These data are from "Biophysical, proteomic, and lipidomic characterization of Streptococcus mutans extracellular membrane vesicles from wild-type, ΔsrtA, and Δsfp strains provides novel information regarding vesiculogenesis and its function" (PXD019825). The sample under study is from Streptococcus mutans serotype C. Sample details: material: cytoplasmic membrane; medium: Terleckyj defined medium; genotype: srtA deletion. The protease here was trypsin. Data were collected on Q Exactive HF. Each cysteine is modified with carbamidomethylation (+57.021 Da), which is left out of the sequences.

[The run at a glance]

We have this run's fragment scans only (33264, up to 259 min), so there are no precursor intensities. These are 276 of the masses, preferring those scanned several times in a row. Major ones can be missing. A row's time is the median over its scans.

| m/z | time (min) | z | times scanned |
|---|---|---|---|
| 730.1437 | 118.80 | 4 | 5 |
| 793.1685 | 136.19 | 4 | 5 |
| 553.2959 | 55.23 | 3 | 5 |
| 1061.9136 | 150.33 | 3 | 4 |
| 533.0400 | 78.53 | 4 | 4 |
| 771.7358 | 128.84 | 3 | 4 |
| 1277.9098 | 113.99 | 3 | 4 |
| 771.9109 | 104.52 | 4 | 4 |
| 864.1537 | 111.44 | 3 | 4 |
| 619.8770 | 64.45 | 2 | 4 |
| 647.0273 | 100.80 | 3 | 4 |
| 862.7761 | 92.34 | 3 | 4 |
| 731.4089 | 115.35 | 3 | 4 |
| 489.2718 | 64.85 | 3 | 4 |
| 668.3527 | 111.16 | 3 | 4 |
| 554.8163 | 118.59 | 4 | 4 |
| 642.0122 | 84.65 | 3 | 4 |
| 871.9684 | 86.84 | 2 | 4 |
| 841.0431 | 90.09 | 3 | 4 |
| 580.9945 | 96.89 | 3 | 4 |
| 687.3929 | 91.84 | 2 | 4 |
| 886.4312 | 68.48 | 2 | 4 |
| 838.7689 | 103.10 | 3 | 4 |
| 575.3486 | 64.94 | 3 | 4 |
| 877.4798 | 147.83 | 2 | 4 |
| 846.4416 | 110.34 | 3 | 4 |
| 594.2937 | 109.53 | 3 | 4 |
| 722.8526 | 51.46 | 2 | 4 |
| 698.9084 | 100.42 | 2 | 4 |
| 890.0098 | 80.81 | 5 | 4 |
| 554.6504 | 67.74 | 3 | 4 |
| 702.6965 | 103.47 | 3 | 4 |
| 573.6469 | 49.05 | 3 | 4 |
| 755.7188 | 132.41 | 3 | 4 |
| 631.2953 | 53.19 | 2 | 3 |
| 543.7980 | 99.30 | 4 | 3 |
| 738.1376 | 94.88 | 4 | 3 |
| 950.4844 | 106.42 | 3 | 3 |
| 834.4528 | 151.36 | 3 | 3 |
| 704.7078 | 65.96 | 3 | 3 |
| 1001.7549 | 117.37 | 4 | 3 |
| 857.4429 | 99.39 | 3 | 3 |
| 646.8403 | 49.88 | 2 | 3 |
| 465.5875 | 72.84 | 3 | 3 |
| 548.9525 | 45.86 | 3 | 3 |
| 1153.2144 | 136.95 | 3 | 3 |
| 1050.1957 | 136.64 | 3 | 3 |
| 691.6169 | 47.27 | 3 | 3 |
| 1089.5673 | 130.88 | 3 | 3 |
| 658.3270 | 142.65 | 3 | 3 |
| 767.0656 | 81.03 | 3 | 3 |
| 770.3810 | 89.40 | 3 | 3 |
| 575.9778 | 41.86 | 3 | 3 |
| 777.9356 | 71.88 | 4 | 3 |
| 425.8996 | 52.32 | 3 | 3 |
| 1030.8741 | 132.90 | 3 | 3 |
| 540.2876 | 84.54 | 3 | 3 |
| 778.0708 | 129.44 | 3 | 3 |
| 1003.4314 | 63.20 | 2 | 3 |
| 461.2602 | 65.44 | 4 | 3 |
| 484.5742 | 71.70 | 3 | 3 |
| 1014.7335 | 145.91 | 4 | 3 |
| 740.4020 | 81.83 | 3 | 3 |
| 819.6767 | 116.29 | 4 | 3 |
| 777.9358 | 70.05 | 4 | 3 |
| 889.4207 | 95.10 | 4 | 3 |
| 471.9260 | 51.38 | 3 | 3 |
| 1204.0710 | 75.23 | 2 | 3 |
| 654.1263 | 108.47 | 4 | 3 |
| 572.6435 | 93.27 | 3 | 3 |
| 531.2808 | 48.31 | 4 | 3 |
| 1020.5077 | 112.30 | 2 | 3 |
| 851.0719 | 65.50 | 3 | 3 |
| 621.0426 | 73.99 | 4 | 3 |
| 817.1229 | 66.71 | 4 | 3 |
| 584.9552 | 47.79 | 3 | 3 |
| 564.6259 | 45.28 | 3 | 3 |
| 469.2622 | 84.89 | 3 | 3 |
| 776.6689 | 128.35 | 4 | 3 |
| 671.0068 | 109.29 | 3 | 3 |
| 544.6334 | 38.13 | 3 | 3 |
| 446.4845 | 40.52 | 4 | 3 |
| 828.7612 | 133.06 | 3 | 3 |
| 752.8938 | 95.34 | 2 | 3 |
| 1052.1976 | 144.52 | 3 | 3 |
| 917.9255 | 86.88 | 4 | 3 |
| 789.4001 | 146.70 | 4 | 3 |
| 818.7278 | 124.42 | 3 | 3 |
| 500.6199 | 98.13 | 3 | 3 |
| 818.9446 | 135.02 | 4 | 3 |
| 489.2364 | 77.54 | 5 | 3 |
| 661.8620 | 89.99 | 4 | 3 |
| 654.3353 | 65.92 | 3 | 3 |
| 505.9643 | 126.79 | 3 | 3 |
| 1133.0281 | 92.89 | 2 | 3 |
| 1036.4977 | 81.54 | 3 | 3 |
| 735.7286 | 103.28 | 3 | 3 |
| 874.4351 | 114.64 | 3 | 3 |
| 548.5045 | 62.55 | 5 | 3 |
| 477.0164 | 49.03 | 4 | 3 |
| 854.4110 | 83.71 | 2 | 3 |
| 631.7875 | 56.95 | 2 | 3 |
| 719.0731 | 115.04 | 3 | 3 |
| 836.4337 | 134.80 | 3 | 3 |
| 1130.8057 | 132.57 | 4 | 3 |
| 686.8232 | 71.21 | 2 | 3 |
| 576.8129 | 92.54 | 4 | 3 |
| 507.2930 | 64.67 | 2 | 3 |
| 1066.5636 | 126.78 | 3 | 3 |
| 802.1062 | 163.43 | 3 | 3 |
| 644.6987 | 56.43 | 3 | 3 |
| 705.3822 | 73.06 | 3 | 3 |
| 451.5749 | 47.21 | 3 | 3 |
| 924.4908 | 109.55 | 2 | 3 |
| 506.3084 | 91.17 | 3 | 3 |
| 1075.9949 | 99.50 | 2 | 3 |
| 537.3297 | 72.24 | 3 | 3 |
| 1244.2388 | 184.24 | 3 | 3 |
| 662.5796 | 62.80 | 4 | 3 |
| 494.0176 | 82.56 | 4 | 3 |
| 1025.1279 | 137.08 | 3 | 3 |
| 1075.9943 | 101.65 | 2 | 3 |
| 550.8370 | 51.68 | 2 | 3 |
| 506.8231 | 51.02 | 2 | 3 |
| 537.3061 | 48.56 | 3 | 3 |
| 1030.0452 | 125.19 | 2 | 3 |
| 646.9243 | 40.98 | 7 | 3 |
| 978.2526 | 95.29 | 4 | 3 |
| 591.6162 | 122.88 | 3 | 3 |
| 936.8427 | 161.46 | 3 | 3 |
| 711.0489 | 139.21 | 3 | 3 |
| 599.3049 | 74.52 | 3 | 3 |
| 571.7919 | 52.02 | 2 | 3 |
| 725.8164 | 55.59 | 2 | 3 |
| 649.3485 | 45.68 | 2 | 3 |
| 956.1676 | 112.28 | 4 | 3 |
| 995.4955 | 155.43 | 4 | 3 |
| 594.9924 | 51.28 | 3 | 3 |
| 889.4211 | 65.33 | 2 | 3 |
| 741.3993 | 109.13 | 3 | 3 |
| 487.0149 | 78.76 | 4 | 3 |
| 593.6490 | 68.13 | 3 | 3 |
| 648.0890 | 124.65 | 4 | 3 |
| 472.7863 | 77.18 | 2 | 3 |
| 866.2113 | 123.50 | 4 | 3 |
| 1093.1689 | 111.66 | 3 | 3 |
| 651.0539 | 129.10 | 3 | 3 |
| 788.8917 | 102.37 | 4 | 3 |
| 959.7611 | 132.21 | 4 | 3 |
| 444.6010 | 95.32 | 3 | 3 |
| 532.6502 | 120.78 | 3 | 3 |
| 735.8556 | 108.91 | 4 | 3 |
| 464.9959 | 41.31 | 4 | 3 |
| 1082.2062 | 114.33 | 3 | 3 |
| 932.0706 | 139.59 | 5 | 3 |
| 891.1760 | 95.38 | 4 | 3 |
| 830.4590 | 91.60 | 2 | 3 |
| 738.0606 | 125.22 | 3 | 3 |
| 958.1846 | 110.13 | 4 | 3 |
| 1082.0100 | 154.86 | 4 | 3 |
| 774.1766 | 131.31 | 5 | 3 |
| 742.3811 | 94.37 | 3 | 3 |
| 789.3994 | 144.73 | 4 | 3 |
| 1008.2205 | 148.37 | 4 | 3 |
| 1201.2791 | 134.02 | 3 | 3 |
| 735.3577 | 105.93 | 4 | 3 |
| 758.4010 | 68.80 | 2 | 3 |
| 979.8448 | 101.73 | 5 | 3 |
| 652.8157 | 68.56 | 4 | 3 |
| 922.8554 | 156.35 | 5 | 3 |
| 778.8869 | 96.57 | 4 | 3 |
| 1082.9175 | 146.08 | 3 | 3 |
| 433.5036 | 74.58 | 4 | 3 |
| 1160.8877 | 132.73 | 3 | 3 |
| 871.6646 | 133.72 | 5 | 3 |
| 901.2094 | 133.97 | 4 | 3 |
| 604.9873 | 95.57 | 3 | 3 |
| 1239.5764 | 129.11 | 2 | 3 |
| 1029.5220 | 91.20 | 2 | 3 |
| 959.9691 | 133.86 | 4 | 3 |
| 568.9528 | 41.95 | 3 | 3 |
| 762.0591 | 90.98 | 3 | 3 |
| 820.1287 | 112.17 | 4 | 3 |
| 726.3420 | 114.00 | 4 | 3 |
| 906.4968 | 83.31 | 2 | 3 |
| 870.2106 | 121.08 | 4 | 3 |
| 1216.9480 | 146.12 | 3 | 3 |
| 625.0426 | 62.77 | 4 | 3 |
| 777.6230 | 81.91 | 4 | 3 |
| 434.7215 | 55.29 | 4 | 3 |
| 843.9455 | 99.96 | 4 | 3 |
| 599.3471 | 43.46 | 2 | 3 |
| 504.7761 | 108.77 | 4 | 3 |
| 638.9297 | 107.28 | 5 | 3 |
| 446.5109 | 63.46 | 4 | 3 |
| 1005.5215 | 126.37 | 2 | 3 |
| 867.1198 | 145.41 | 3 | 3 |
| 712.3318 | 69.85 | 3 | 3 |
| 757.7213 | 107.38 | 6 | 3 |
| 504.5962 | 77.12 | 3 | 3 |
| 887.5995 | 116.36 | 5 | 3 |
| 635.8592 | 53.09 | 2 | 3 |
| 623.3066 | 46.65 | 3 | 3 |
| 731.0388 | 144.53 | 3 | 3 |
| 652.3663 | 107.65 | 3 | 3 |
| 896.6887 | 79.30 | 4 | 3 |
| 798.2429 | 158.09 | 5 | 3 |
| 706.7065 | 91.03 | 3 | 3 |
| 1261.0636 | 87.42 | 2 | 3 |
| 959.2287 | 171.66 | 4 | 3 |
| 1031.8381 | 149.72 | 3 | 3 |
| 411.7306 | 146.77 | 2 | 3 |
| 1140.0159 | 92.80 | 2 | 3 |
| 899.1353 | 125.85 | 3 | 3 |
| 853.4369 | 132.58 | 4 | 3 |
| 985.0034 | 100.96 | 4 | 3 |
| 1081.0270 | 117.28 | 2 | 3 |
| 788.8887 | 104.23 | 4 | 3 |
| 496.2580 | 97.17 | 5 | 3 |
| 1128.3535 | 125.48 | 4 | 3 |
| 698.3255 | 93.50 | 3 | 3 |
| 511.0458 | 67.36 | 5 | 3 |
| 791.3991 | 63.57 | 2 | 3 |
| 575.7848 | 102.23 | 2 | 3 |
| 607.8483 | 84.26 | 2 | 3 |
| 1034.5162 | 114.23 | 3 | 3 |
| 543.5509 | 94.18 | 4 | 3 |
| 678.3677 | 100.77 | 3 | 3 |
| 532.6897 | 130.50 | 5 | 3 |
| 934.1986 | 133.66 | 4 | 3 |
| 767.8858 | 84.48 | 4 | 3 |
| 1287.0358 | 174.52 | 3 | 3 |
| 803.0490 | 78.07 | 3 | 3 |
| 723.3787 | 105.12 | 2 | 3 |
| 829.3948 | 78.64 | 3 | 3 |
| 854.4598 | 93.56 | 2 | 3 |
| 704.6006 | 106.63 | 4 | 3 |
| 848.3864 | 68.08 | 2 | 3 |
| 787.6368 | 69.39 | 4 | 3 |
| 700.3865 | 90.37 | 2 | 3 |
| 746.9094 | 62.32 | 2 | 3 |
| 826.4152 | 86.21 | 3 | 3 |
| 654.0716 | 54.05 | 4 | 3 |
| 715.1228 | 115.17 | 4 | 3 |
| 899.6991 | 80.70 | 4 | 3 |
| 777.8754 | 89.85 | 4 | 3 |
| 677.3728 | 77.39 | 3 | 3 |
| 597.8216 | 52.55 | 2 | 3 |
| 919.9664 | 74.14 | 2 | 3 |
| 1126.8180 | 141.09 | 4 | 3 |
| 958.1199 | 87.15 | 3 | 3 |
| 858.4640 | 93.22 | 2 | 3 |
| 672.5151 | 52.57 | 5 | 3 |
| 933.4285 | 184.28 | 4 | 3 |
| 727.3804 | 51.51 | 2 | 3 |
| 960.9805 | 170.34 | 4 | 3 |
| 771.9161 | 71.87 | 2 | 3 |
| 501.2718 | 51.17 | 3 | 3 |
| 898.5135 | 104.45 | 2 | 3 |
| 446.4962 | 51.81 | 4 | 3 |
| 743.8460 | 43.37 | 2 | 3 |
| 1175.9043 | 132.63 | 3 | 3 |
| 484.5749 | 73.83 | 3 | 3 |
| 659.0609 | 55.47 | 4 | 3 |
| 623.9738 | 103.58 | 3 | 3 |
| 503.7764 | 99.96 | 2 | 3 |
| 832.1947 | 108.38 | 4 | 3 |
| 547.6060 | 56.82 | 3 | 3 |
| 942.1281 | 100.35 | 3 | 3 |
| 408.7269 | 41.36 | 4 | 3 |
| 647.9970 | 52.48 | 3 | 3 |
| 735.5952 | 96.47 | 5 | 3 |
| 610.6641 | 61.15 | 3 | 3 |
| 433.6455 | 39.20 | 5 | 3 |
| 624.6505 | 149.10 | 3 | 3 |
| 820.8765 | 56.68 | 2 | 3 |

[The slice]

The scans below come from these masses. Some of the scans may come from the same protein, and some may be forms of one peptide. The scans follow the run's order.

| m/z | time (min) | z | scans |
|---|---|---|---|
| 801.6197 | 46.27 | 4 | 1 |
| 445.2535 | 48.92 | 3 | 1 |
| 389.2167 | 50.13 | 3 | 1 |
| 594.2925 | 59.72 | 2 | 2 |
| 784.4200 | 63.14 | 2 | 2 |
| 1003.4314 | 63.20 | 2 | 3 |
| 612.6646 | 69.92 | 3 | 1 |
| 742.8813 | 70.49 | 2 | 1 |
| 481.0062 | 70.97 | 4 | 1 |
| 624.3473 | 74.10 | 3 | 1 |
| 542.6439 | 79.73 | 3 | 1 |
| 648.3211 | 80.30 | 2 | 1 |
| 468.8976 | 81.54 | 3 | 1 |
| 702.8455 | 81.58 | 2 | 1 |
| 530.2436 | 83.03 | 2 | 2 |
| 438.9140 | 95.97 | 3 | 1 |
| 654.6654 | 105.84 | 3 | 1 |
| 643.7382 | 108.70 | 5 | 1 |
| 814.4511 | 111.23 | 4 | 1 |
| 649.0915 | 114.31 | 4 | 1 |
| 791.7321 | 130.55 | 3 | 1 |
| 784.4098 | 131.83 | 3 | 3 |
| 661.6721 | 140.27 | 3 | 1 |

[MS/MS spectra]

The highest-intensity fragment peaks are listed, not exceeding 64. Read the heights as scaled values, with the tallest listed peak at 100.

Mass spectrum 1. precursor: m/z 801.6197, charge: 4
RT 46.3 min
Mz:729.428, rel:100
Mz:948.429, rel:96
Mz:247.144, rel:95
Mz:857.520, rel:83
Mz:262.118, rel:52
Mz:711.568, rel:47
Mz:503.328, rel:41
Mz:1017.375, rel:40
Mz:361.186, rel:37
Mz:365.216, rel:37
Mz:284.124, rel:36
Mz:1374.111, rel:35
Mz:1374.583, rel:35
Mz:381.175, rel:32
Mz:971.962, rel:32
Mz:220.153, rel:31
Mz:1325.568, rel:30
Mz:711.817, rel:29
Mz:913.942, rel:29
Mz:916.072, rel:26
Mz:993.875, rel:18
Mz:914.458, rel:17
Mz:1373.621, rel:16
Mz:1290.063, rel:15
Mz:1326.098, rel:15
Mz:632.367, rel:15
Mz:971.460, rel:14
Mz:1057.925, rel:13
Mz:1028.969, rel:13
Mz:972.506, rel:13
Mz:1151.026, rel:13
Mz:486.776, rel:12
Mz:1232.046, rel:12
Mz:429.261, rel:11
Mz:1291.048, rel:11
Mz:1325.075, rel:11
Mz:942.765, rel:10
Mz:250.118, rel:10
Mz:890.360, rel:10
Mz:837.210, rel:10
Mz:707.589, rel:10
Leading candidate: VFNPPADYNEDDYYQREDDKPETVKR [very strong, 99%]
Peak assignments: 247.14 is b2; 262.12 is internal-FN; 284.12 is internal-PAD; 361.19 is b3; 365.22 is y6^2; 381.18 is internal-PPAD; 429.26 is y7^2; 486.78 is y8^2; 503.33 is y4; 632.37 is y5; 711.57 is y23^4; 711.82 is y23^4 M+1; 729.43 is y6; 857.52 is y7; 913.94 is y14^2; 916.07 is y22^3; 948.43 is y23^3; 971.46 is y15^2; 1028.97 is y16^2; 1232.05 is y19^2; 1325.08 is y21^2; 1325.57 is y21^2 M+1; 1373.62 is y22^2; 1374.11 is y22^2 M+1

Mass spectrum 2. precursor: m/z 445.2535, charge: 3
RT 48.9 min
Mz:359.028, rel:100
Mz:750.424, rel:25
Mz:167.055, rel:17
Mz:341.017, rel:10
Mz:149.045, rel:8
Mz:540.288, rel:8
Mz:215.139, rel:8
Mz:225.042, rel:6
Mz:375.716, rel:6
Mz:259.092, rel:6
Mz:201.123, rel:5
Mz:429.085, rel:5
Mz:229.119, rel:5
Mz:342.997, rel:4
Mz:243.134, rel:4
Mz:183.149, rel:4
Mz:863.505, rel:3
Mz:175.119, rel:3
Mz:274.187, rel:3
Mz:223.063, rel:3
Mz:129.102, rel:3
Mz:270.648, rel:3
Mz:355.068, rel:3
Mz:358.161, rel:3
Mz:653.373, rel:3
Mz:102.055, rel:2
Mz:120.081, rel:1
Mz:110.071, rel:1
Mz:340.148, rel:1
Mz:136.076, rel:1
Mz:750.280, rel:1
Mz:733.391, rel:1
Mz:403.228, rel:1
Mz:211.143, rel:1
Leading candidate: IEEVLPIHEVR [very strong, 99%]
Peak assignments: 102.06 is immonium E; 110.07 is immonium H; 175.12 is y1; 215.14 is a2; 243.13 is b2; 270.65 is y4^2; 274.19 is y2; 340.15 is internal-EEV-H2O; 358.16 is internal-EEV; 375.72 is y6^2; 403.23 is y3; 540.29 is y4; 653.37 is y5; 733.39 is y6-NH3; 750.42 is y6; 863.51 is y7

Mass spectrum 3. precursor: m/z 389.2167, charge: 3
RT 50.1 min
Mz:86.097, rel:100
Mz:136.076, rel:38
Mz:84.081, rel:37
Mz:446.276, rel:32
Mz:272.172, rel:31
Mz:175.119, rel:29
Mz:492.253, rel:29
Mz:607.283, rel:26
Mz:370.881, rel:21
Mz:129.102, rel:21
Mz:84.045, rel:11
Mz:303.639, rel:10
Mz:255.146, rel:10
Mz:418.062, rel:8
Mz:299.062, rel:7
Leading candidate: KGFLLDGYPR [very strong, 99%]
Peak assignments: 84.08 is immonium K-NH3; 86.10 is immonium L/I; 136.08 is immonium Y; 175.12 is y1; 255.15 is y2-NH3; 272.17 is y2; 446.28 is b4; 492.25 is y4; 607.28 is y5

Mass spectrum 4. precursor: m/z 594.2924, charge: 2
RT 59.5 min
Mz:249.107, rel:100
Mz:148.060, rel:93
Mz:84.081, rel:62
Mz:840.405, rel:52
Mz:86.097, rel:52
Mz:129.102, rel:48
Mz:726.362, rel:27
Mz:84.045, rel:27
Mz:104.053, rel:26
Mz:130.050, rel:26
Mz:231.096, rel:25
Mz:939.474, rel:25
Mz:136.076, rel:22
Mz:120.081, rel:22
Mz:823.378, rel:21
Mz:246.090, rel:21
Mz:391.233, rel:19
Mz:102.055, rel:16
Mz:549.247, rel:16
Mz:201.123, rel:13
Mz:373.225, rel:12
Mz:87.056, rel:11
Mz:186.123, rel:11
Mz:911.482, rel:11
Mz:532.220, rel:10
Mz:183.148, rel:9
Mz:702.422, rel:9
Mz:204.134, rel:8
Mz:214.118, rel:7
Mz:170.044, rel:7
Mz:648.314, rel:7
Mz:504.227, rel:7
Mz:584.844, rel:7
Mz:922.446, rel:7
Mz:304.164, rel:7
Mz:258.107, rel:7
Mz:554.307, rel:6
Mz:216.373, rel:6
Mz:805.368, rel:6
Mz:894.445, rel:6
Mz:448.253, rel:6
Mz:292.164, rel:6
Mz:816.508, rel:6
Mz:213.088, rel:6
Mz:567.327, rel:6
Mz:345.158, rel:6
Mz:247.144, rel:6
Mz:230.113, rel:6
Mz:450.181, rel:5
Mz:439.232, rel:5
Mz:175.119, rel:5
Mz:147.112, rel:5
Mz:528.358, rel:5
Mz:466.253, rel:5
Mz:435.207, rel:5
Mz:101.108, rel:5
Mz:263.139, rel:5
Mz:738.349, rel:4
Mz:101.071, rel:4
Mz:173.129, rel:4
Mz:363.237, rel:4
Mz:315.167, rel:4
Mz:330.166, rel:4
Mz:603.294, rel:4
Leading candidate: KYVGFMNVTE [very strong, 99%]
Peak assignments: 84.05 is immonium E-H2O; 84.08 is immonium K-NH3; 87.06 is immonium N; 101.11 is a1; 102.06 is immonium E; 104.05 is immonium M; 120.08 is immonium F; 130.05 is y1-H2O; 136.08 is immonium Y; 148.06 is y1; 173.13 is internal-VT-CO; 186.12 is internal-NV-CO; 201.12 is internal-VT; 214.12 is internal-NV; 231.10 is y2-H2O; 246.09 is internal-MN; 249.11 is y2; 263.14 is internal-YV; 292.16 is b2; 304.16 is internal-VGF; 315.17 is internal-NVT; 330.17 is y3-H2O; 345.16 is internal-MNV; 363.24 is a3; 373.23 is b3-H2O; 391.23 is b3; 435.21 is internal-VGFM; 448.25 is b4; 450.18 is internal-GFMN; 726.36 is b6; 823.38 is b7-NH3; 840.41 is b7; 911.48 is a8; 922.45 is b8-NH3; 939.47 is b8

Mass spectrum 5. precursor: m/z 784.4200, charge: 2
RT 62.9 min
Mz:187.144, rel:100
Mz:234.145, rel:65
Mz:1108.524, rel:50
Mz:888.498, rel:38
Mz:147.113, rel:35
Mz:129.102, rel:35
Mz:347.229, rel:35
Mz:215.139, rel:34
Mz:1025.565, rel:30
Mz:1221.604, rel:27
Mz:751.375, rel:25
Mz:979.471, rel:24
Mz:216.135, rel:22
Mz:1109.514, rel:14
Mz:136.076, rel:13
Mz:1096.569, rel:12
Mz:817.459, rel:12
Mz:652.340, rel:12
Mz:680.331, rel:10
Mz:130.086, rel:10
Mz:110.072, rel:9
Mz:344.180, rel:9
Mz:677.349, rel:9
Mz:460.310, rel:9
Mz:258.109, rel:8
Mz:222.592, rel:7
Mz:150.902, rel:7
Leading candidate: TIEQAHALDEILSK [very strong, 99%]
Peak assignments: 110.07 is immonium H; 129.10 is y1-H2O; 130.09 is y1-NH3; 147.11 is y1; 187.14 is a2; 215.14 is b2; 216.14 is y2-H2O; 234.15 is y2; 258.11 is internal-EQ; 344.18 is b3; 347.23 is y3; 460.31 is y4; 652.34 is a6; 677.35 is y12^2; 680.33 is b6; 751.38 is b7; 817.46 is y7; 888.50 is y8; 979.47 is b9; 1025.57 is y9; 1108.52 is b10; 1221.60 is b11

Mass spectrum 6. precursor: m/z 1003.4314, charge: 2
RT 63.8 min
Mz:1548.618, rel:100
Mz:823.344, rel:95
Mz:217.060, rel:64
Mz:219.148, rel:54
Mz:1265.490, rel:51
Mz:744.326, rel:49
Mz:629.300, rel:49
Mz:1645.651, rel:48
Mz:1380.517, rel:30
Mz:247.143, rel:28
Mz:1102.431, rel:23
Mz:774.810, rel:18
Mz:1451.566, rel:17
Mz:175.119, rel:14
Leading candidate: VFNPPADYNEDDYYQR [very strong, 99%]
Peak assignments: 175.12 is y1; 219.15 is a2; 247.14 is b2; 629.30 is y4; 744.33 is y5; 774.81 is y12^2; 823.34 is y13^2; 1102.43 is y8; 1265.49 is y9; 1380.52 is y10; 1451.57 is y11; 1548.62 is y12; 1645.65 is y13

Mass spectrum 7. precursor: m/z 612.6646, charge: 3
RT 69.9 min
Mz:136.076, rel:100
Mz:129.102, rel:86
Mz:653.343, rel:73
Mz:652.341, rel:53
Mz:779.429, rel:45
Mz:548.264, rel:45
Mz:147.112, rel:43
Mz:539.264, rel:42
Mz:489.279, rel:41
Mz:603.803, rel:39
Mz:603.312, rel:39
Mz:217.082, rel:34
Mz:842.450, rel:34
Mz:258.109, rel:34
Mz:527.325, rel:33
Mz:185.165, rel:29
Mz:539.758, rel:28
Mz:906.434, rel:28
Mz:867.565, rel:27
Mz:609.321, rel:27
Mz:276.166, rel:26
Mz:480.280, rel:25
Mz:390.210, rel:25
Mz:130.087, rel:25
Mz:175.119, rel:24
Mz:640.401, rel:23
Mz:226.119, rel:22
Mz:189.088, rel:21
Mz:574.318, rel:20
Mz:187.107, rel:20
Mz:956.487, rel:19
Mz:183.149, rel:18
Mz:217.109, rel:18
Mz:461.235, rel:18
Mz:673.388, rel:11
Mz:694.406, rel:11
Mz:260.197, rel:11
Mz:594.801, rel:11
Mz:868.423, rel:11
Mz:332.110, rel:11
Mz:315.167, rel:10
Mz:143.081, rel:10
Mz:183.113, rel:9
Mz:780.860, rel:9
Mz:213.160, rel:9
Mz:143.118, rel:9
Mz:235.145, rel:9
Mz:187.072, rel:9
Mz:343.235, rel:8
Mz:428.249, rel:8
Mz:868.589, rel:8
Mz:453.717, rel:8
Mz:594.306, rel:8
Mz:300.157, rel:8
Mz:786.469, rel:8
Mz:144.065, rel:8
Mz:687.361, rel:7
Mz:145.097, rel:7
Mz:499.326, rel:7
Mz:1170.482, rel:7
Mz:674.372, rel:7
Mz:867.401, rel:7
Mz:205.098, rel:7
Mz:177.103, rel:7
Leading candidate: KADLVISDNTGIEGYIK [very strong, 99%]
Peak assignments: 129.10 is y1-H2O; 130.09 is y1-NH3; 136.08 is immonium Y; 147.11 is y1; 183.11 is b2-NH3; 260.20 is y2; 300.16 is internal-ADL; 315.17 is b3; 428.25 is b4; 480.28 is y4; 499.33 is a5; 527.33 is b5; 609.32 is y5; 640.40 is b6; 779.43 is y7; 842.45 is b8; 956.49 is b9
Looks chimeric with: TDDYENLDDVYVNTR (3+), giving 175.12 is y1; 217.08 is b2; 276.17 is y2; 332.11 is b3; 390.21 is y3; 489.28 is y4; 652.34 is y5

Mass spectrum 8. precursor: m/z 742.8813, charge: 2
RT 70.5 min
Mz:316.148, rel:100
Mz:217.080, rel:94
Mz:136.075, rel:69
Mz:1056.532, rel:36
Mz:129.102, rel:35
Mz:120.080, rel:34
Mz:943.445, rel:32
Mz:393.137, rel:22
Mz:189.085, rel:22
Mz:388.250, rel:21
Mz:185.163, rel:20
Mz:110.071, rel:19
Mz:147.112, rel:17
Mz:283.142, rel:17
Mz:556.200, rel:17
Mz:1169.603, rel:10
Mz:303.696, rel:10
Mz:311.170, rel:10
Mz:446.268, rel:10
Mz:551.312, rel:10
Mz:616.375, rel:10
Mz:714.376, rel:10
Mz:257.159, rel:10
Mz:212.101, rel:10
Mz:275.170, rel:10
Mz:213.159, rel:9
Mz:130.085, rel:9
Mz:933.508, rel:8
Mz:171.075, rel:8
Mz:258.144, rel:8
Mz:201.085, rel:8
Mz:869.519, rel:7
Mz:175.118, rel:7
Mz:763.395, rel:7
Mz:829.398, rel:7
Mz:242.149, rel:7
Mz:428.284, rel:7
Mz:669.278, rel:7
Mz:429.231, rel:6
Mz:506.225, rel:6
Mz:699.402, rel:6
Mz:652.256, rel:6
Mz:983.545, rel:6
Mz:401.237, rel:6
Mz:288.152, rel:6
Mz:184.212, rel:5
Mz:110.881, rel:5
Leading candidate: TDVIINDYYLQK [strong, 90%]
Peak assignments: 129.10 is y1-H2O; 130.09 is y1-NH3; 136.08 is immonium Y; 147.11 is y1; 185.16 is internal-VI-CO; 189.09 is a2; 213.16 is internal-VI; 217.08 is b2; 242.15 is internal-LQ; 257.16 is y2-H2O; 258.14 is y2-NH3; 275.17 is y2; 288.15 is a3; 316.15 is b3; 388.25 is y3; 393.14 is internal-NDY; 401.24 is a4; 429.23 is b4; 551.31 is y4; 556.20 is internal-NDYY; 714.38 is y5; 829.40 is y6; 943.45 is y7; 1056.53 is y8; 1169.60 is y9

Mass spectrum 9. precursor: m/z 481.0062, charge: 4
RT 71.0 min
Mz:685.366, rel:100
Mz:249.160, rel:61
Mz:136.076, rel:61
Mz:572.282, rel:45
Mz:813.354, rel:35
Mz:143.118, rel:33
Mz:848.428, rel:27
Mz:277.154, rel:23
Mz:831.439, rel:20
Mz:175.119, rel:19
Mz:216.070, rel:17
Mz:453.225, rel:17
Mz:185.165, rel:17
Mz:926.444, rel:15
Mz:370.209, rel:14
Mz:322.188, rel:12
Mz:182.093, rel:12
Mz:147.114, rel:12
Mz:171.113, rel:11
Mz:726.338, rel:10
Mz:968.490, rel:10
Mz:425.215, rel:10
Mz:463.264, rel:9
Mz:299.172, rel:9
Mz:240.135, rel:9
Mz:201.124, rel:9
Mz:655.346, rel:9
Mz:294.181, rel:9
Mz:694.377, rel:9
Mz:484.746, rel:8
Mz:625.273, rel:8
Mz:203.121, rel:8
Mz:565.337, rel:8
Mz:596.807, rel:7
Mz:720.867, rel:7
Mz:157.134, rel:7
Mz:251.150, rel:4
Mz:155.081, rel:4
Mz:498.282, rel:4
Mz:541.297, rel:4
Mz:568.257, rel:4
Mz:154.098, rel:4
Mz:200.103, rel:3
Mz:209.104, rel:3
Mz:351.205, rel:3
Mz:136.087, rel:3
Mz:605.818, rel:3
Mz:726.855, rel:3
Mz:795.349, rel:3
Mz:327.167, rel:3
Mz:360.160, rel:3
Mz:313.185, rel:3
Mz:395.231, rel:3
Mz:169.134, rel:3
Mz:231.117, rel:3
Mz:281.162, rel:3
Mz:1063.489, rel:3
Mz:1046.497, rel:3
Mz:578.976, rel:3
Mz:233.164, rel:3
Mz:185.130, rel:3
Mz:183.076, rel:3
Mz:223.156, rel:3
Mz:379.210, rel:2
Leading candidate: IVEKFGLAHISTGDMFR [very strong, 99%]
Peak assignments: 175.12 is y1; 185.17 is a2; 322.19 is y2; 453.23 is y3; 498.28 is b9^2; 568.26 is y4; 625.27 is y5; 726.34 is y6; 795.35 is y7-H2O; 813.35 is y7; 926.44 is y8; 1063.49 is y9
Looks chimeric with: AVQAIMVELHHEGLTFK (4+), giving 147.11 is y1; 171.11 is b2; 294.18 is y2; 299.17 is b3; 370.21 is b4; 395.23 is y3; 565.34 is y5; 694.38 is y6; 831.44 is y7; 968.49 is y8

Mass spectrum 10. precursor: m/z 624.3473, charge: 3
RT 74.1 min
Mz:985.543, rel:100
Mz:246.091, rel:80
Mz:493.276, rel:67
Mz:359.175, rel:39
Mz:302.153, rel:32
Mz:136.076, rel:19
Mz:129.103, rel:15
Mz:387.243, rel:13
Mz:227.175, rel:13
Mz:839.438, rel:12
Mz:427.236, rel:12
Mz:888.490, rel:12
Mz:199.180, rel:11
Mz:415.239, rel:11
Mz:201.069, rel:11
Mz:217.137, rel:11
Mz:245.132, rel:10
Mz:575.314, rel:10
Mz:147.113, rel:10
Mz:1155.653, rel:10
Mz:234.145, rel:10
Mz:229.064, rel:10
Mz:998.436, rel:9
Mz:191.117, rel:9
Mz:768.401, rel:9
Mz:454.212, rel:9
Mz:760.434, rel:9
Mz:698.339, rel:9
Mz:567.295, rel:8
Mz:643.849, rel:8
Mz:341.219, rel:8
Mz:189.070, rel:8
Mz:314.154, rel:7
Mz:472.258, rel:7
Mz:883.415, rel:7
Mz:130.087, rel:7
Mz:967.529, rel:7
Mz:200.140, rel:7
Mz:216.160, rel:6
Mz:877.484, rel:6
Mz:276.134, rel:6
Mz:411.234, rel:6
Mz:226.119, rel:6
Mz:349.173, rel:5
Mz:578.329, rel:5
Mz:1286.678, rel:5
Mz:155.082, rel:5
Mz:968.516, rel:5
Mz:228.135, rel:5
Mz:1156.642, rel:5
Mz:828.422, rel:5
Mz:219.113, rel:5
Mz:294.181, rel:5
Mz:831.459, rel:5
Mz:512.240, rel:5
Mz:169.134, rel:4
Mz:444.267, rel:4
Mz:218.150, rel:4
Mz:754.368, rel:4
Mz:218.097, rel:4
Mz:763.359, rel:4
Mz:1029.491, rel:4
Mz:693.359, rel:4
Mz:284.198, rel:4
Leading candidate: MNLLIMGLPGAGKGTQAAK [very strong, 99%]
Peak assignments: 129.10 is y1-H2O; 130.09 is y1-NH3; 147.11 is y1; 155.08 is internal-PG; 189.07 is internal-MG; 199.18 is internal-LL-CO; 200.14 is y2-H2O; 217.14 is internal-IM-CO; 218.10 is a2; 218.15 is y2; 226.12 is internal-PGA; 227.18 is internal-LL; 228.14 is internal-NL; 229.06 is b2-NH3; 245.13 is internal-IM; 246.09 is b2; 302.15 is internal-IMG; 341.22 is internal-NLL; 359.18 is b3; 411.23 is internal-PGAGK; 415.24 is internal-LIMG; 444.27 is a4; 472.26 is b4; 493.28 is y11^2; 575.31 is y6; 578.33 is y13^2; 643.85 is y14^2; 760.43 is y8; 888.49 is y10; 967.53 is y11-H2O; 968.52 is y11-NH3; 985.54 is y11; 1155.65 is y13; 1286.68 is y14
Looks chimeric with: EKVDGAYLDGQMLCFK (3+), giving 294.18 is y2; 454.21 is y3; 567.30 is y4; 698.34 is y5; 763.36 is b7; 883.42 is y7

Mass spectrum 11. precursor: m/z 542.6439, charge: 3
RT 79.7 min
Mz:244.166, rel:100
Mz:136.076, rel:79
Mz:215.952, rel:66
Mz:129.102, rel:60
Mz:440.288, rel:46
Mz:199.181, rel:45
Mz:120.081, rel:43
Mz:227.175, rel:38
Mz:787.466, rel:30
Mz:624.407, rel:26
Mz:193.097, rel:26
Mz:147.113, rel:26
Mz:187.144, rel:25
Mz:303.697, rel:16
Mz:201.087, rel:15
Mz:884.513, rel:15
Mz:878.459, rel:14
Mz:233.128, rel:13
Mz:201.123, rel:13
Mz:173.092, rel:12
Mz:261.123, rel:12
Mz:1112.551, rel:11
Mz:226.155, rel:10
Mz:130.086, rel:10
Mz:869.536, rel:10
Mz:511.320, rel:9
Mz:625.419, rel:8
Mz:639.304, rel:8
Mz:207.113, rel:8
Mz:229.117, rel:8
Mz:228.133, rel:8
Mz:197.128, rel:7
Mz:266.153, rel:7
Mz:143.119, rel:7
Leading candidate: ILVETDAPYLAPVPK [very strong, 99%]
Peak assignments: 129.10 is y1-H2O; 130.09 is y1-NH3; 136.08 is immonium Y; 147.11 is y1; 197.13 is internal-PV; 199.18 is a2; 201.12 is internal-VE-CO; 226.16 is y2-H2O; 227.18 is b2; 229.12 is internal-VE; 233.13 is internal-PY-CO; 244.17 is y2; 261.12 is internal-PY; 440.29 is y4; 511.32 is y5; 624.41 is y6; 787.47 is y7; 884.51 is y8

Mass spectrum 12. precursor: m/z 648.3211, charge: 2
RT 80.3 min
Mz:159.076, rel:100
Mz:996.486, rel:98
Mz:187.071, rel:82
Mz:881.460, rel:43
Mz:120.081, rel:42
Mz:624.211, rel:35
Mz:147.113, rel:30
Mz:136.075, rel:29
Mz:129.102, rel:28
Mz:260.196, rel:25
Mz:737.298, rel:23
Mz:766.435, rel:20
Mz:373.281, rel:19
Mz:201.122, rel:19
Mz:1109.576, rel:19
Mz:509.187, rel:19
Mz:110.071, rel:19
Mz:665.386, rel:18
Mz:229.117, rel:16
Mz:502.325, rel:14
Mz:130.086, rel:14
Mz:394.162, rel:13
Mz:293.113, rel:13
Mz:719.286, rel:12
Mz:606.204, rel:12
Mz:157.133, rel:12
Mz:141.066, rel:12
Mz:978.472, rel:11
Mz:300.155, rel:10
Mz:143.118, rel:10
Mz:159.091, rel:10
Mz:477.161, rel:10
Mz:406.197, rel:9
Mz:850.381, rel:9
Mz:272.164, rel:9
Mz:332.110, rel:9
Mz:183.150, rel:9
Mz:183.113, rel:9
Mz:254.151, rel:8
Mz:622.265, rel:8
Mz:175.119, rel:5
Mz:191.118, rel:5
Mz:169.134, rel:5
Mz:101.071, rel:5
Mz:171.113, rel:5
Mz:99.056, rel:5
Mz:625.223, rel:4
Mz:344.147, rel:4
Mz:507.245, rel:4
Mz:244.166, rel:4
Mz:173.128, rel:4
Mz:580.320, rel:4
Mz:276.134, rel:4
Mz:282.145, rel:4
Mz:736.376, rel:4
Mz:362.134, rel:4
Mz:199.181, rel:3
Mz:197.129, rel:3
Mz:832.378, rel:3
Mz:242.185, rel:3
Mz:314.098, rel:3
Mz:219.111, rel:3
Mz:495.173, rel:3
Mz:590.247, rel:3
Leading candidate: DALDDTYEIIK [very strong, 99%]
Peak assignments: 129.10 is y1-H2O; 130.09 is y1-NH3; 136.08 is immonium Y; 147.11 is y1; 159.08 is a2; 187.07 is b2; 201.12 is internal-LD-CO; 229.12 is internal-LD; 242.19 is y2-H2O; 260.20 is y2; 272.16 is a3; 282.15 is b3-H2O; 293.11 is internal-YE; 300.16 is b3; 314.10 is internal-DDT-H2O; 332.11 is internal-DDT; 344.15 is internal-LDD; 373.28 is y3; 394.16 is internal-TYE; 406.20 is internal-YEI; 495.17 is internal-DDTY; 502.33 is y4; 507.25 is internal-TYEI; 509.19 is internal-DTYE; 665.39 is y5; 766.44 is y6; 881.46 is y7; 978.47 is y8-H2O; 996.49 is y8; 1109.58 is y9

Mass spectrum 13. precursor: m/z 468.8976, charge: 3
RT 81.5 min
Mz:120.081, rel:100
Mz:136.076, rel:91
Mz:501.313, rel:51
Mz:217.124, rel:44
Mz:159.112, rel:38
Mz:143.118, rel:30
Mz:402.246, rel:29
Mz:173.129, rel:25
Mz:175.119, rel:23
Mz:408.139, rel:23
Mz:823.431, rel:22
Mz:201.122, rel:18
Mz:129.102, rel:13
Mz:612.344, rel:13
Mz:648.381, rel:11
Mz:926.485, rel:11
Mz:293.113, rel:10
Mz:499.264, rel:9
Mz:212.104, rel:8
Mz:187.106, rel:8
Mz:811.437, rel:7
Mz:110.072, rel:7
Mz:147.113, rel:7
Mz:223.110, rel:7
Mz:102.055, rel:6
Leading candidate: SVYEDYFVNIR [very strong, 99%]
Peak assignments: 102.06 is immonium E; 120.08 is immonium F; 136.08 is immonium Y; 159.11 is a2; 175.12 is y1; 187.11 is b2; 293.11 is internal-YE; 402.25 is y3; 408.14 is internal-YED; 501.31 is y4; 648.38 is y5; 811.44 is y6; 926.49 is y7

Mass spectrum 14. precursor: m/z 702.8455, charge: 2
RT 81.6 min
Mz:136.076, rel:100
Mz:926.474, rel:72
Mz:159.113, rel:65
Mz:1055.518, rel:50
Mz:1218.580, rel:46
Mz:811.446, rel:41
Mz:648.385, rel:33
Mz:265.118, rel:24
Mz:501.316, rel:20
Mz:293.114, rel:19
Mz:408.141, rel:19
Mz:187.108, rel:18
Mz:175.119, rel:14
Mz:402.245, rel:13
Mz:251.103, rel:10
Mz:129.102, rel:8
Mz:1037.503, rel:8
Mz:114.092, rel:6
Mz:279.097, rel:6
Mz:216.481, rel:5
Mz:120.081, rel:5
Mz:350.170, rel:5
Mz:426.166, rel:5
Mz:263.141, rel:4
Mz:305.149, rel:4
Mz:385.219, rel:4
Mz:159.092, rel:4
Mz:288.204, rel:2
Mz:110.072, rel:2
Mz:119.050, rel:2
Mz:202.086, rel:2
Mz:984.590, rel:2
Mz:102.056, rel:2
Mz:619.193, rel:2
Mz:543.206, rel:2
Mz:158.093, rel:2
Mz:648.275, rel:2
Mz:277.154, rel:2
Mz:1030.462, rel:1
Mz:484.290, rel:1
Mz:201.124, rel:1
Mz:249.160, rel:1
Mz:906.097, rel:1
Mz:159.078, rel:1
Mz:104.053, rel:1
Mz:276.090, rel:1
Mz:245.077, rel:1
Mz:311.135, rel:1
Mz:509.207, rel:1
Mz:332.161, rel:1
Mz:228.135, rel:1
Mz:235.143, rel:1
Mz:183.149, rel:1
Same neutral mass as scan 13, in a different charge state and at about the same time. Recurring here: scan 13's b2, y1, y3, y4, y5, y6 and y7.
Leading candidate: SVYEDYFVNIR [very strong, 99%]
Peak assignments: 102.06 is immonium E; 120.08 is immonium F; 136.08 is immonium Y; 158.09 is y1-NH3; 159.11 is a2; 175.12 is y1; 187.11 is b2; 228.14 is internal-NI; 235.14 is internal-VY-CO; 245.08 is internal-ED; 251.10 is internal-DY-CO; 263.14 is internal-VY; 265.12 is internal-YE-CO; 279.10 is internal-DY; 288.20 is y2; 293.11 is internal-YE; 332.16 is b3-H2O; 350.17 is b3; 385.22 is y3-NH3; 402.25 is y3; 408.14 is internal-YED; 426.17 is internal-DYF; 484.29 is y4-NH3; 501.32 is y4; 648.39 is y5; 811.45 is y6; 926.47 is y7; 1037.50 is y8-H2O; 1055.52 is y8; 1218.58 is y9

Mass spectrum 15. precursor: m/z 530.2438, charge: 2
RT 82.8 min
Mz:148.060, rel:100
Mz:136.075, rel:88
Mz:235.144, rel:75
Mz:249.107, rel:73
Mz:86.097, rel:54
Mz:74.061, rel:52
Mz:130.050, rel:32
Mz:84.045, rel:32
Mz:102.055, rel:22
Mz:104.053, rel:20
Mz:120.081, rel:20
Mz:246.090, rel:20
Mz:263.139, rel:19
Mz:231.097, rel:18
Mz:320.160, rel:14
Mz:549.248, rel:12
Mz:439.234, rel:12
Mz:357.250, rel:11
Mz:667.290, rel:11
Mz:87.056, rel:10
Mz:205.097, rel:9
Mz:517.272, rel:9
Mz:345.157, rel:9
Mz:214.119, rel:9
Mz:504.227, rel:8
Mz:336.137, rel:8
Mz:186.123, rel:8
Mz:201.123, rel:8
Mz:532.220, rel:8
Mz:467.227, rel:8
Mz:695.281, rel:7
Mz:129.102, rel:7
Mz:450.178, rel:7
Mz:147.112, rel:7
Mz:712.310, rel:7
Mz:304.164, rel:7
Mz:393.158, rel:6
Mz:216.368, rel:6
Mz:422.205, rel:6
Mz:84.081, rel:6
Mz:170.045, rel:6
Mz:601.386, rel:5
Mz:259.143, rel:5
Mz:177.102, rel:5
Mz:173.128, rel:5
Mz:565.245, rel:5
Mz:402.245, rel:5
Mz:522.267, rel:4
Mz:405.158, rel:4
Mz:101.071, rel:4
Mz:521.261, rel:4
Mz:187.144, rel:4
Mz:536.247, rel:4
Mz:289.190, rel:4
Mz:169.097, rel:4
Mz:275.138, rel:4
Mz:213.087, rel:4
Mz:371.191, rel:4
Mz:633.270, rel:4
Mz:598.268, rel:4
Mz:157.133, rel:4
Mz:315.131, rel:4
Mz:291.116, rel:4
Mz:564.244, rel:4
Relative to scan 4, the neutral mass is about 128.10 Da lighter. Shared peaks include that scan's y1 and y2. Moved by the same mass: scan 4's b3 to 263.14 (b2 here), b4 to 320.16 (b3 here), b6 to 598.27 (b5 here), b7 to 712.31 (b6 here).
Leading candidate: YVGFMNVTE [very strong, 99%]
Peak assignments: 74.06 is immonium T; 84.05 is immonium E-H2O; 87.06 is immonium N; 102.06 is immonium E; 104.05 is immonium M; 120.08 is immonium F; 130.05 is y1-H2O; 136.08 is immonium Y; 148.06 is y1; 173.13 is internal-VT-CO; 177.10 is internal-GF-CO; 186.12 is internal-NV-CO; 201.12 is internal-VT; 205.10 is internal-GF; 214.12 is internal-NV; 231.10 is y2-H2O; 235.14 is a2; 246.09 is internal-MN; 249.11 is y2; 263.14 is b2; 304.16 is internal-VGF; 320.16 is b3; 336.14 is internal-GFM; 345.16 is internal-MNV; 393.16 is internal-FMN; 439.23 is a4; 450.18 is internal-GFMN; 467.23 is b4; 598.27 is b5; 695.28 is b6-NH3; 712.31 is b6

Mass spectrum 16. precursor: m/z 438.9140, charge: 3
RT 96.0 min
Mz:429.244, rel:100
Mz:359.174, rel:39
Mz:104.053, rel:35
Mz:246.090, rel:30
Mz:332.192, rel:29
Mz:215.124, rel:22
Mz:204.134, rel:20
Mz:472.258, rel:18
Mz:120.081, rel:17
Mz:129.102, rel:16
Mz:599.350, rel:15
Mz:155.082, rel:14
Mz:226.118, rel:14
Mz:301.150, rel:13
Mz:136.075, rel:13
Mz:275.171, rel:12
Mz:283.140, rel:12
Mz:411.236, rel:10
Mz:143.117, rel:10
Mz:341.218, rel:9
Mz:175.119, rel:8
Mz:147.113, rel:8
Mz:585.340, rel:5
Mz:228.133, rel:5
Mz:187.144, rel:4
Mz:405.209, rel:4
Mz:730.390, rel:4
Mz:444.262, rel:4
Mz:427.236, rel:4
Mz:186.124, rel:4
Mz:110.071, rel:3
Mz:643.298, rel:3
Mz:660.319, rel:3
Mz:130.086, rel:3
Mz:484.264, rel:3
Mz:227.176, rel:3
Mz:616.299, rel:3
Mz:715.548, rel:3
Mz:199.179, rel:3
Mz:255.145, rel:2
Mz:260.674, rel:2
Compared with scan 10, this peptide measures about 556.30 Da lighter. The peaks in common include that scan's b2, b3, b4 and y1. Moved by the same mass, divided by the ion's charge: that scan's y8 to 204.13 (y2 here), y10 to 332.19 (y4 here), y11 to 429.24 (y5 here), y11^2 to 215.12 (y5^2 here), y13 to 599.35 (y7 here).
Leading candidate: MNLLIMGLPGAGK [very strong, 99%]
Peak assignments: 104.05 is immonium M; 129.10 is y1-H2O; 130.09 is y1-NH3; 147.11 is y1; 155.08 is internal-PG; 186.12 is y2-H2O; 199.18 is internal-LL-CO; 204.13 is y2; 215.12 is y5^2; 226.12 is internal-PGA; 227.18 is internal-LL; 228.13 is internal-NL; 246.09 is b2; 275.17 is y3; 283.14 is internal-PGAG; 332.19 is y4; 341.22 is internal-NLL; 359.17 is b3; 429.24 is y5; 444.26 is a4; 472.26 is b4; 585.34 is b5; 599.35 is y7; 730.39 is y8

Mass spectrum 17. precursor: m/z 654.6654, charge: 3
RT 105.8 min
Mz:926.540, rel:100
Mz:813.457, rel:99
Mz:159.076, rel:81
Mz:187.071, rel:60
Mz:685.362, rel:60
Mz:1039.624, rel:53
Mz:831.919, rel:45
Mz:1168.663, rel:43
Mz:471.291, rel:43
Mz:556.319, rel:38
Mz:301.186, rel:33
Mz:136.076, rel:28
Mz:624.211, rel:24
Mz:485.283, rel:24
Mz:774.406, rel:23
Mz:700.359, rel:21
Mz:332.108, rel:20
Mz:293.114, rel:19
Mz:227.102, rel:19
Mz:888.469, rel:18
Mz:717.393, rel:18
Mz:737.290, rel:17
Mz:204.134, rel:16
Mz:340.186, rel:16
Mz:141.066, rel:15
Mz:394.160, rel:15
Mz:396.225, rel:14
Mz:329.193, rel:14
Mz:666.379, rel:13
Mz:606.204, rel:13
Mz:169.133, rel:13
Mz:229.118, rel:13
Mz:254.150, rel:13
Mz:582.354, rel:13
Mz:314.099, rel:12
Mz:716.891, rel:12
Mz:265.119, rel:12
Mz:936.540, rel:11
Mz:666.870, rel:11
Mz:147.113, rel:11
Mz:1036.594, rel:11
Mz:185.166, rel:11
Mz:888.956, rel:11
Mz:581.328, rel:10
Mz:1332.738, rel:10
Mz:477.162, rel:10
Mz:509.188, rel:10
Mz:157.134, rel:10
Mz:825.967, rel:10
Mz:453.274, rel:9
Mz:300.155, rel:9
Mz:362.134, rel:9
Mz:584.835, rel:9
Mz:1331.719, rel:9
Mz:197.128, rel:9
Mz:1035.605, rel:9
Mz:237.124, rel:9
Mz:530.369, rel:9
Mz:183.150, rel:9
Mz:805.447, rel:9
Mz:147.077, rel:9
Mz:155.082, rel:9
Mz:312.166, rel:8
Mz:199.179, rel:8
Against scan 12, this peptide measures about 666.35 Da heavier. Recurring here: scan 12's b2 and b3. Moved by the same mass: that scan's y1 to 813.46 (y8 here), y2 to 926.54 (y9 here), y3 to 1039.62 (y10 here), y4 to 1168.66 (y11 here), y5 to 1331.72 (y12 here).
Leading candidate: DALDDTYEIIKEAGVGPR [very strong, 99%]
Peak assignments: 136.08 is immonium Y; 155.08 is internal-GP; 159.08 is a2; 187.07 is b2; 229.12 is internal-LD; 237.12 is internal-TY-CO; 254.15 is internal-VGP; 265.12 is internal-TY; 293.11 is internal-YE; 300.16 is b3; 312.17 is y3-NH3; 314.10 is internal-DDT-H2O; 329.19 is y3; 332.11 is internal-DDT; 394.16 is internal-TYE; 485.28 is y5; 509.19 is internal-DTYE; 556.32 is y6; 584.84 is y11^2; 685.36 is y7; 716.89 is y13^2; 717.39 is y13^2 M+1; 774.41 is y14^2; 813.46 is y8; 831.92 is y15^2; 888.47 is y16^2; 926.54 is y9; 1039.62 is y10; 1168.66 is y11; 1331.72 is y12

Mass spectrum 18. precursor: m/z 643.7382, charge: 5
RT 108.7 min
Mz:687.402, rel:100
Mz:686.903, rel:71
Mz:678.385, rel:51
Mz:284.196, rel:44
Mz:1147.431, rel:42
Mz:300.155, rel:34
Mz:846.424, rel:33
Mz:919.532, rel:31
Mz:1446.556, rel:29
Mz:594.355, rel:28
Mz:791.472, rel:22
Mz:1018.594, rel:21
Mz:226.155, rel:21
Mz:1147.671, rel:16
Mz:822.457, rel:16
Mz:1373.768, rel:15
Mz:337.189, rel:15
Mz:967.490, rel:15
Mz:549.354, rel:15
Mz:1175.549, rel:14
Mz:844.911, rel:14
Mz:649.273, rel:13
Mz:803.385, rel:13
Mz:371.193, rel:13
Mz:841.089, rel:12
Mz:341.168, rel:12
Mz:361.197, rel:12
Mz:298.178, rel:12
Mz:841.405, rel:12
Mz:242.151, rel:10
Leading candidate: VIALGEIGLDYHWMEDPKEVQIEVFKR [strong, 90%]
Peak assignments: 284.20 is b3; 300.16 is internal-LGE; 371.19 is internal-QIE; 549.35 is y4; 678.39 is y5; 686.90 is y11^2; 687.40 is y11^2 M+1; 791.47 is y6; 846.42 is b22^3; 919.53 is y7; 967.49 is y15^2; 1018.59 is y8

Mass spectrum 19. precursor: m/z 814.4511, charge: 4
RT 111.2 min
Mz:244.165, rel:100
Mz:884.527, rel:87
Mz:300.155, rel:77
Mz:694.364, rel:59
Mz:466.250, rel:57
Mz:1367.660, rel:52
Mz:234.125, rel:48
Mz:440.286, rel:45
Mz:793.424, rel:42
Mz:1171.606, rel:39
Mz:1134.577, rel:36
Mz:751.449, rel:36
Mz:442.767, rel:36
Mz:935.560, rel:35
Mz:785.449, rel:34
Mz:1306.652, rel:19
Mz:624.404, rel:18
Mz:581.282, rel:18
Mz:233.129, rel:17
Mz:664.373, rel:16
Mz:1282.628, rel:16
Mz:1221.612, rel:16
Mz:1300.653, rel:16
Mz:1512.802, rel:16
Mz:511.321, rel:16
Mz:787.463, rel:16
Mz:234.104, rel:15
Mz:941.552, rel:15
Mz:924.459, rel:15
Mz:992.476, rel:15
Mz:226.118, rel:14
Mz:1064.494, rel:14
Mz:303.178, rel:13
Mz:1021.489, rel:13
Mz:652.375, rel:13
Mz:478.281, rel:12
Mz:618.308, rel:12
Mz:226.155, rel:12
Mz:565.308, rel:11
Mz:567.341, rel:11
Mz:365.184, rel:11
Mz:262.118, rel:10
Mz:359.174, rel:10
Relative to scan 11, the neutral mass is about 1628.87 Da heavier. The peaks in common include scan 11's y2, y4, y5, y6, y7 and y8.
Leading candidate: ALDVQEAAQHLPLDKILVETDAPYLAPVPK [strong, 90%]
Peak assignments: 226.16 is y2-H2O; 244.17 is y2; 300.16 is b3; 440.29 is y4; 442.77 is y8^2; 478.28 is y9^2; 511.32 is y5; 624.40 is y6; 652.38 is b18^3; 787.46 is y7; 884.53 is y8; 1300.65 is y12; 1512.80 is y14

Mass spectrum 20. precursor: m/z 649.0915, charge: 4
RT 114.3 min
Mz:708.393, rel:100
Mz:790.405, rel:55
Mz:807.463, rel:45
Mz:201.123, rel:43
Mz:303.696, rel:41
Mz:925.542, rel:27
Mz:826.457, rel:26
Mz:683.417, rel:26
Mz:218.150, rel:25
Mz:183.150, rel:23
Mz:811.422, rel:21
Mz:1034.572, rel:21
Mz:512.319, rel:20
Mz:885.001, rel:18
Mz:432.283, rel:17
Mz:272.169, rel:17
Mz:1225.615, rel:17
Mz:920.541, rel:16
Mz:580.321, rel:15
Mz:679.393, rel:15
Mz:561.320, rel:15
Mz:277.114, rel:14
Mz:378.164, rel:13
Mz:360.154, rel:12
Leading candidate: NKGLVYDIEGNQDINLVFETIAK [strong, 90%]
Peak assignments: 201.12 is y2-NH3; 218.15 is y2; 272.17 is a3; 378.16 is internal-VYD; 432.28 is y4; 512.32 is b5; 561.32 is y5; 708.39 is y6; 790.41 is b7; 807.46 is y7; 920.54 is y8; 1034.57 is y9

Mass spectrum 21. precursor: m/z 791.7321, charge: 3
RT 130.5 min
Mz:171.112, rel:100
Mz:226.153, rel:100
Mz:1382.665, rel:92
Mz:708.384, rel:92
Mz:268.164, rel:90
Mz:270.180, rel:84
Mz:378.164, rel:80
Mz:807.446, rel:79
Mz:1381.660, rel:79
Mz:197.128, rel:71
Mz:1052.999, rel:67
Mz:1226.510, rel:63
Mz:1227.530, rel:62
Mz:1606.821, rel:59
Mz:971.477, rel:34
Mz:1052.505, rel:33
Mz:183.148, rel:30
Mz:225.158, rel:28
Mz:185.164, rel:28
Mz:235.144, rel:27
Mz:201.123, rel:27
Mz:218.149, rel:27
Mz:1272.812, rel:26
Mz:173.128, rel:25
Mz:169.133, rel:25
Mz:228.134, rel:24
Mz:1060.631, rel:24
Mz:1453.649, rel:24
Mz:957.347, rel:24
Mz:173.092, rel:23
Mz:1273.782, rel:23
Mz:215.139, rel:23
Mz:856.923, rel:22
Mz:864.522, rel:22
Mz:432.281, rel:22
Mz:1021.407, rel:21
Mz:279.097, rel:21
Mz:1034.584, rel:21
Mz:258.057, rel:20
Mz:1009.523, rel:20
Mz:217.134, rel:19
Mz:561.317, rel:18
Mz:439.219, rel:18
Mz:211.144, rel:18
Against scan 20, the neutral mass is about 220.16 Da lighter. Shared peaks include scan 20's y2, y4, y5, y6, y7 and y9.
Leading candidate: GLVYDIEGNQDINLVFETIAK and a sodium ion in place of a proton (+21.982 Da), position not fixed by the fragments [strong, 90%]
Peak assignments: 171.11 is b2; 201.12 is y2-NH3; 218.15 is y2; 270.18 is b3; 378.16 is internal-VYD; 432.28 is y4; 561.32 is y5; 708.38 is y6; 807.45 is y7; 856.92 is y15^2; 1034.58 is y9; 1052.51 is y18^2; 1053.00 is y18^2 M+1; 1226.51 is b11; 1453.65 is b13

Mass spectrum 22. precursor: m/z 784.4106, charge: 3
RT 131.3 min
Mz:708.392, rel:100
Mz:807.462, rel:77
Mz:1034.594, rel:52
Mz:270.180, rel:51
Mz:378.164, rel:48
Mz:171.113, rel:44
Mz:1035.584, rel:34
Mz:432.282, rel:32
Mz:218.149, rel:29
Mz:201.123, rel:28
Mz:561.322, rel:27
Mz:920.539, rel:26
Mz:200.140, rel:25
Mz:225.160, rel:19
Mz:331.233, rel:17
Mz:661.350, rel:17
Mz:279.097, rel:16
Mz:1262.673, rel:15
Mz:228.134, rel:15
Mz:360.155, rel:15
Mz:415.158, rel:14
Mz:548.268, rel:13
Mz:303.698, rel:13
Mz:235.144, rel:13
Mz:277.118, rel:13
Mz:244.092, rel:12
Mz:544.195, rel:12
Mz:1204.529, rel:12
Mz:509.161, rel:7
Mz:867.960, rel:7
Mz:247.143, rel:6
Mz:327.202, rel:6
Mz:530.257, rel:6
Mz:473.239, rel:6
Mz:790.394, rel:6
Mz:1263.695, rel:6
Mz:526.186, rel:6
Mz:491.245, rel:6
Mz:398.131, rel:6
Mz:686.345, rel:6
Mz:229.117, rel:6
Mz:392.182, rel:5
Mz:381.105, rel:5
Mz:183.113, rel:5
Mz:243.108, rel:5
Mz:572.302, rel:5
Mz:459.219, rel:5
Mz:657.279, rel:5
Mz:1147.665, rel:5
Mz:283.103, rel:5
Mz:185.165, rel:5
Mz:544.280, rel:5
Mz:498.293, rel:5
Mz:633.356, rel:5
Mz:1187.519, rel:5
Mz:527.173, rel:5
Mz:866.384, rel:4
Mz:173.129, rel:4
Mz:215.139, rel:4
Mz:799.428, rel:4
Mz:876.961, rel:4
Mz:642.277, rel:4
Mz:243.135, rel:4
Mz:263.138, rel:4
Against scan 21, the neutral mass is about 21.96 Da lighter. Shared peaks include that scan's b2, b3, y2, y4, y5, y6, y7 and y9. Moved by the same mass: scan 21's b11 to 1204.53.
Leading candidate: GLVYDIEGNQDINLVFETIAK [very strong, 99%]
Peak assignments: 171.11 is b2; 200.14 is y2-H2O; 201.12 is y2-NH3; 215.14 is internal-TI; 218.15 is y2; 228.13 is internal-IN; 229.12 is internal-DI; 235.14 is internal-VY-CO; 243.11 is internal-NQ; 243.14 is internal-IE; 244.09 is internal-QD; 247.14 is internal-VF; 263.14 is internal-VY; 270.18 is b3; 277.12 is internal-FE; 279.10 is internal-YD; 327.20 is internal-NLV; 331.23 is y3; 378.16 is internal-VYD; 392.18 is internal-YDI; 415.16 is internal-GNQD; 432.28 is y4; 491.25 is internal-LVYD; 530.26 is b5-H2O; 548.27 is b5; 561.32 is y5; 633.36 is a6; 661.35 is b6; 708.39 is y6; 790.39 is b7; 807.46 is y7; 920.54 is y8; 1034.59 is y9; 1147.67 is y10; 1187.52 is b11-NH3; 1204.53 is b11

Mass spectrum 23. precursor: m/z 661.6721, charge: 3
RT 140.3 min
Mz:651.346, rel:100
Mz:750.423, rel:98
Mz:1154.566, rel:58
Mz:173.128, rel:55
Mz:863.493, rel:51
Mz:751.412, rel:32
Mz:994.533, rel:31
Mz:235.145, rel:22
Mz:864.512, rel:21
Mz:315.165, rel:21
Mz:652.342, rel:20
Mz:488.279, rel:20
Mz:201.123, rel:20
Leading candidate: SLNLSNTVCMIVYEALR [very strong, 99%]
Peak assignments: 173.13 is a2; 201.12 is b2; 315.17 is b3; 488.28 is y4; 651.35 is y5; 750.42 is y6; 863.49 is y7; 994.53 is y8; 1154.57 is y9

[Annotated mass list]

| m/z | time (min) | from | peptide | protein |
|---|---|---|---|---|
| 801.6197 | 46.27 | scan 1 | VFNPPADYNEDDYYQREDDKPETVKR | adk |
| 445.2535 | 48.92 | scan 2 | IEEVLPIHEVR | Trk system potassium uptake protein TrkA (A0AAX1K2S7) |
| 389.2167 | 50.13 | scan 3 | KGFLLDGYPR | adk |
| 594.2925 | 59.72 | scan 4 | KYVGFMNVTE | secY |
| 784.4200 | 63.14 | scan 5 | TIEQAHALDEILSK | adk |
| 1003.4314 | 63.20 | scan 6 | VFNPPADYNEDDYYQR | adk |
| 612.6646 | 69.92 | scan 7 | KADLVISDNTGIEGYIK | Glycosyltransferase family 1 protein (A0AAX1K579) |
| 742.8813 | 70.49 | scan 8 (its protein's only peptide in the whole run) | TDVIINDYYLQK | Transporter substrate-binding domain-containing protein (A0AAX1K3N5) (rests on one peptide) |
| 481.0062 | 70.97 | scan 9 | IVEKFGLAHISTGDMFR | adk |
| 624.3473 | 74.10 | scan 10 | MNLLIMGLPGAGKGTQAAK | adk |
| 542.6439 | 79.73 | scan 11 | ILVETDAPYLAPVPK | Deoxyribonuclease (Q8DVW9) |
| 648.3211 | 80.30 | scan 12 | DALDDTYEIIK | Deoxyribonuclease (Q8DVW9) |
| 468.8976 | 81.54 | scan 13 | SVYEDYFVNIR | secY |
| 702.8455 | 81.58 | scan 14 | SVYEDYFVNIR | secY |
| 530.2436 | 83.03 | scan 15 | YVGFMNVTE | secY |
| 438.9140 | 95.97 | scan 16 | MNLLIMGLPGAGK | adk |
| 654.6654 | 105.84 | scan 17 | DALDDTYEIIKEAGVGPR | Deoxyribonuclease (Q8DVW9) |
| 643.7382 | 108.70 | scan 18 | VIALGEIGLDYHWMEDPKEVQIEVFKR | Deoxyribonuclease (Q8DVW9) |
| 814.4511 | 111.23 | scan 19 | ALDVQEAAQHLPLDKILVETDAPYLAPVPK | Deoxyribonuclease (Q8DVW9) |
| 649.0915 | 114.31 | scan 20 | NKGLVYDIEGNQDINLVFETIAK | adk |
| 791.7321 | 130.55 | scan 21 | GLVYDIEGNQDINLVFETIAK with a sodium ion in place of a proton (+21.982 Da); the site is not settled | adk |
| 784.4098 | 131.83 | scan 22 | GLVYDIEGNQDINLVFETIAK | adk |
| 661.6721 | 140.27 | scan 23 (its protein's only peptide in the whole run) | SLNLSNTVCMIVYEALR | Putative tRNA (cytidine(34)-2'-O)-methyltransferase (A0AAX1K2G4) (rests on one peptide) |

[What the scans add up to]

- Scans 1, 3, 5, 6, 9, 10, 16, 20, 21 and 22: 9 peptides of Adenylate kinase (adk, Q8DS33). These scans cover residues 1-36, 80-103, 141-166 and 184-206 of its 212 residues.
- Scans 4, 13, 14 and 15: 3 peptides of Protein translocase subunit SecY (secY, A0AAX1K0Z6). These scans cover residues 198-208 and 425-434 of its 434 residues.
- Scans 11, 12, 17, 18 and 19: 5 peptides of Deoxyribonuclease (SMU_341, Q8DVW9). These scans cover residues 130-156, 174-191 and 226-255 of its 299 residues.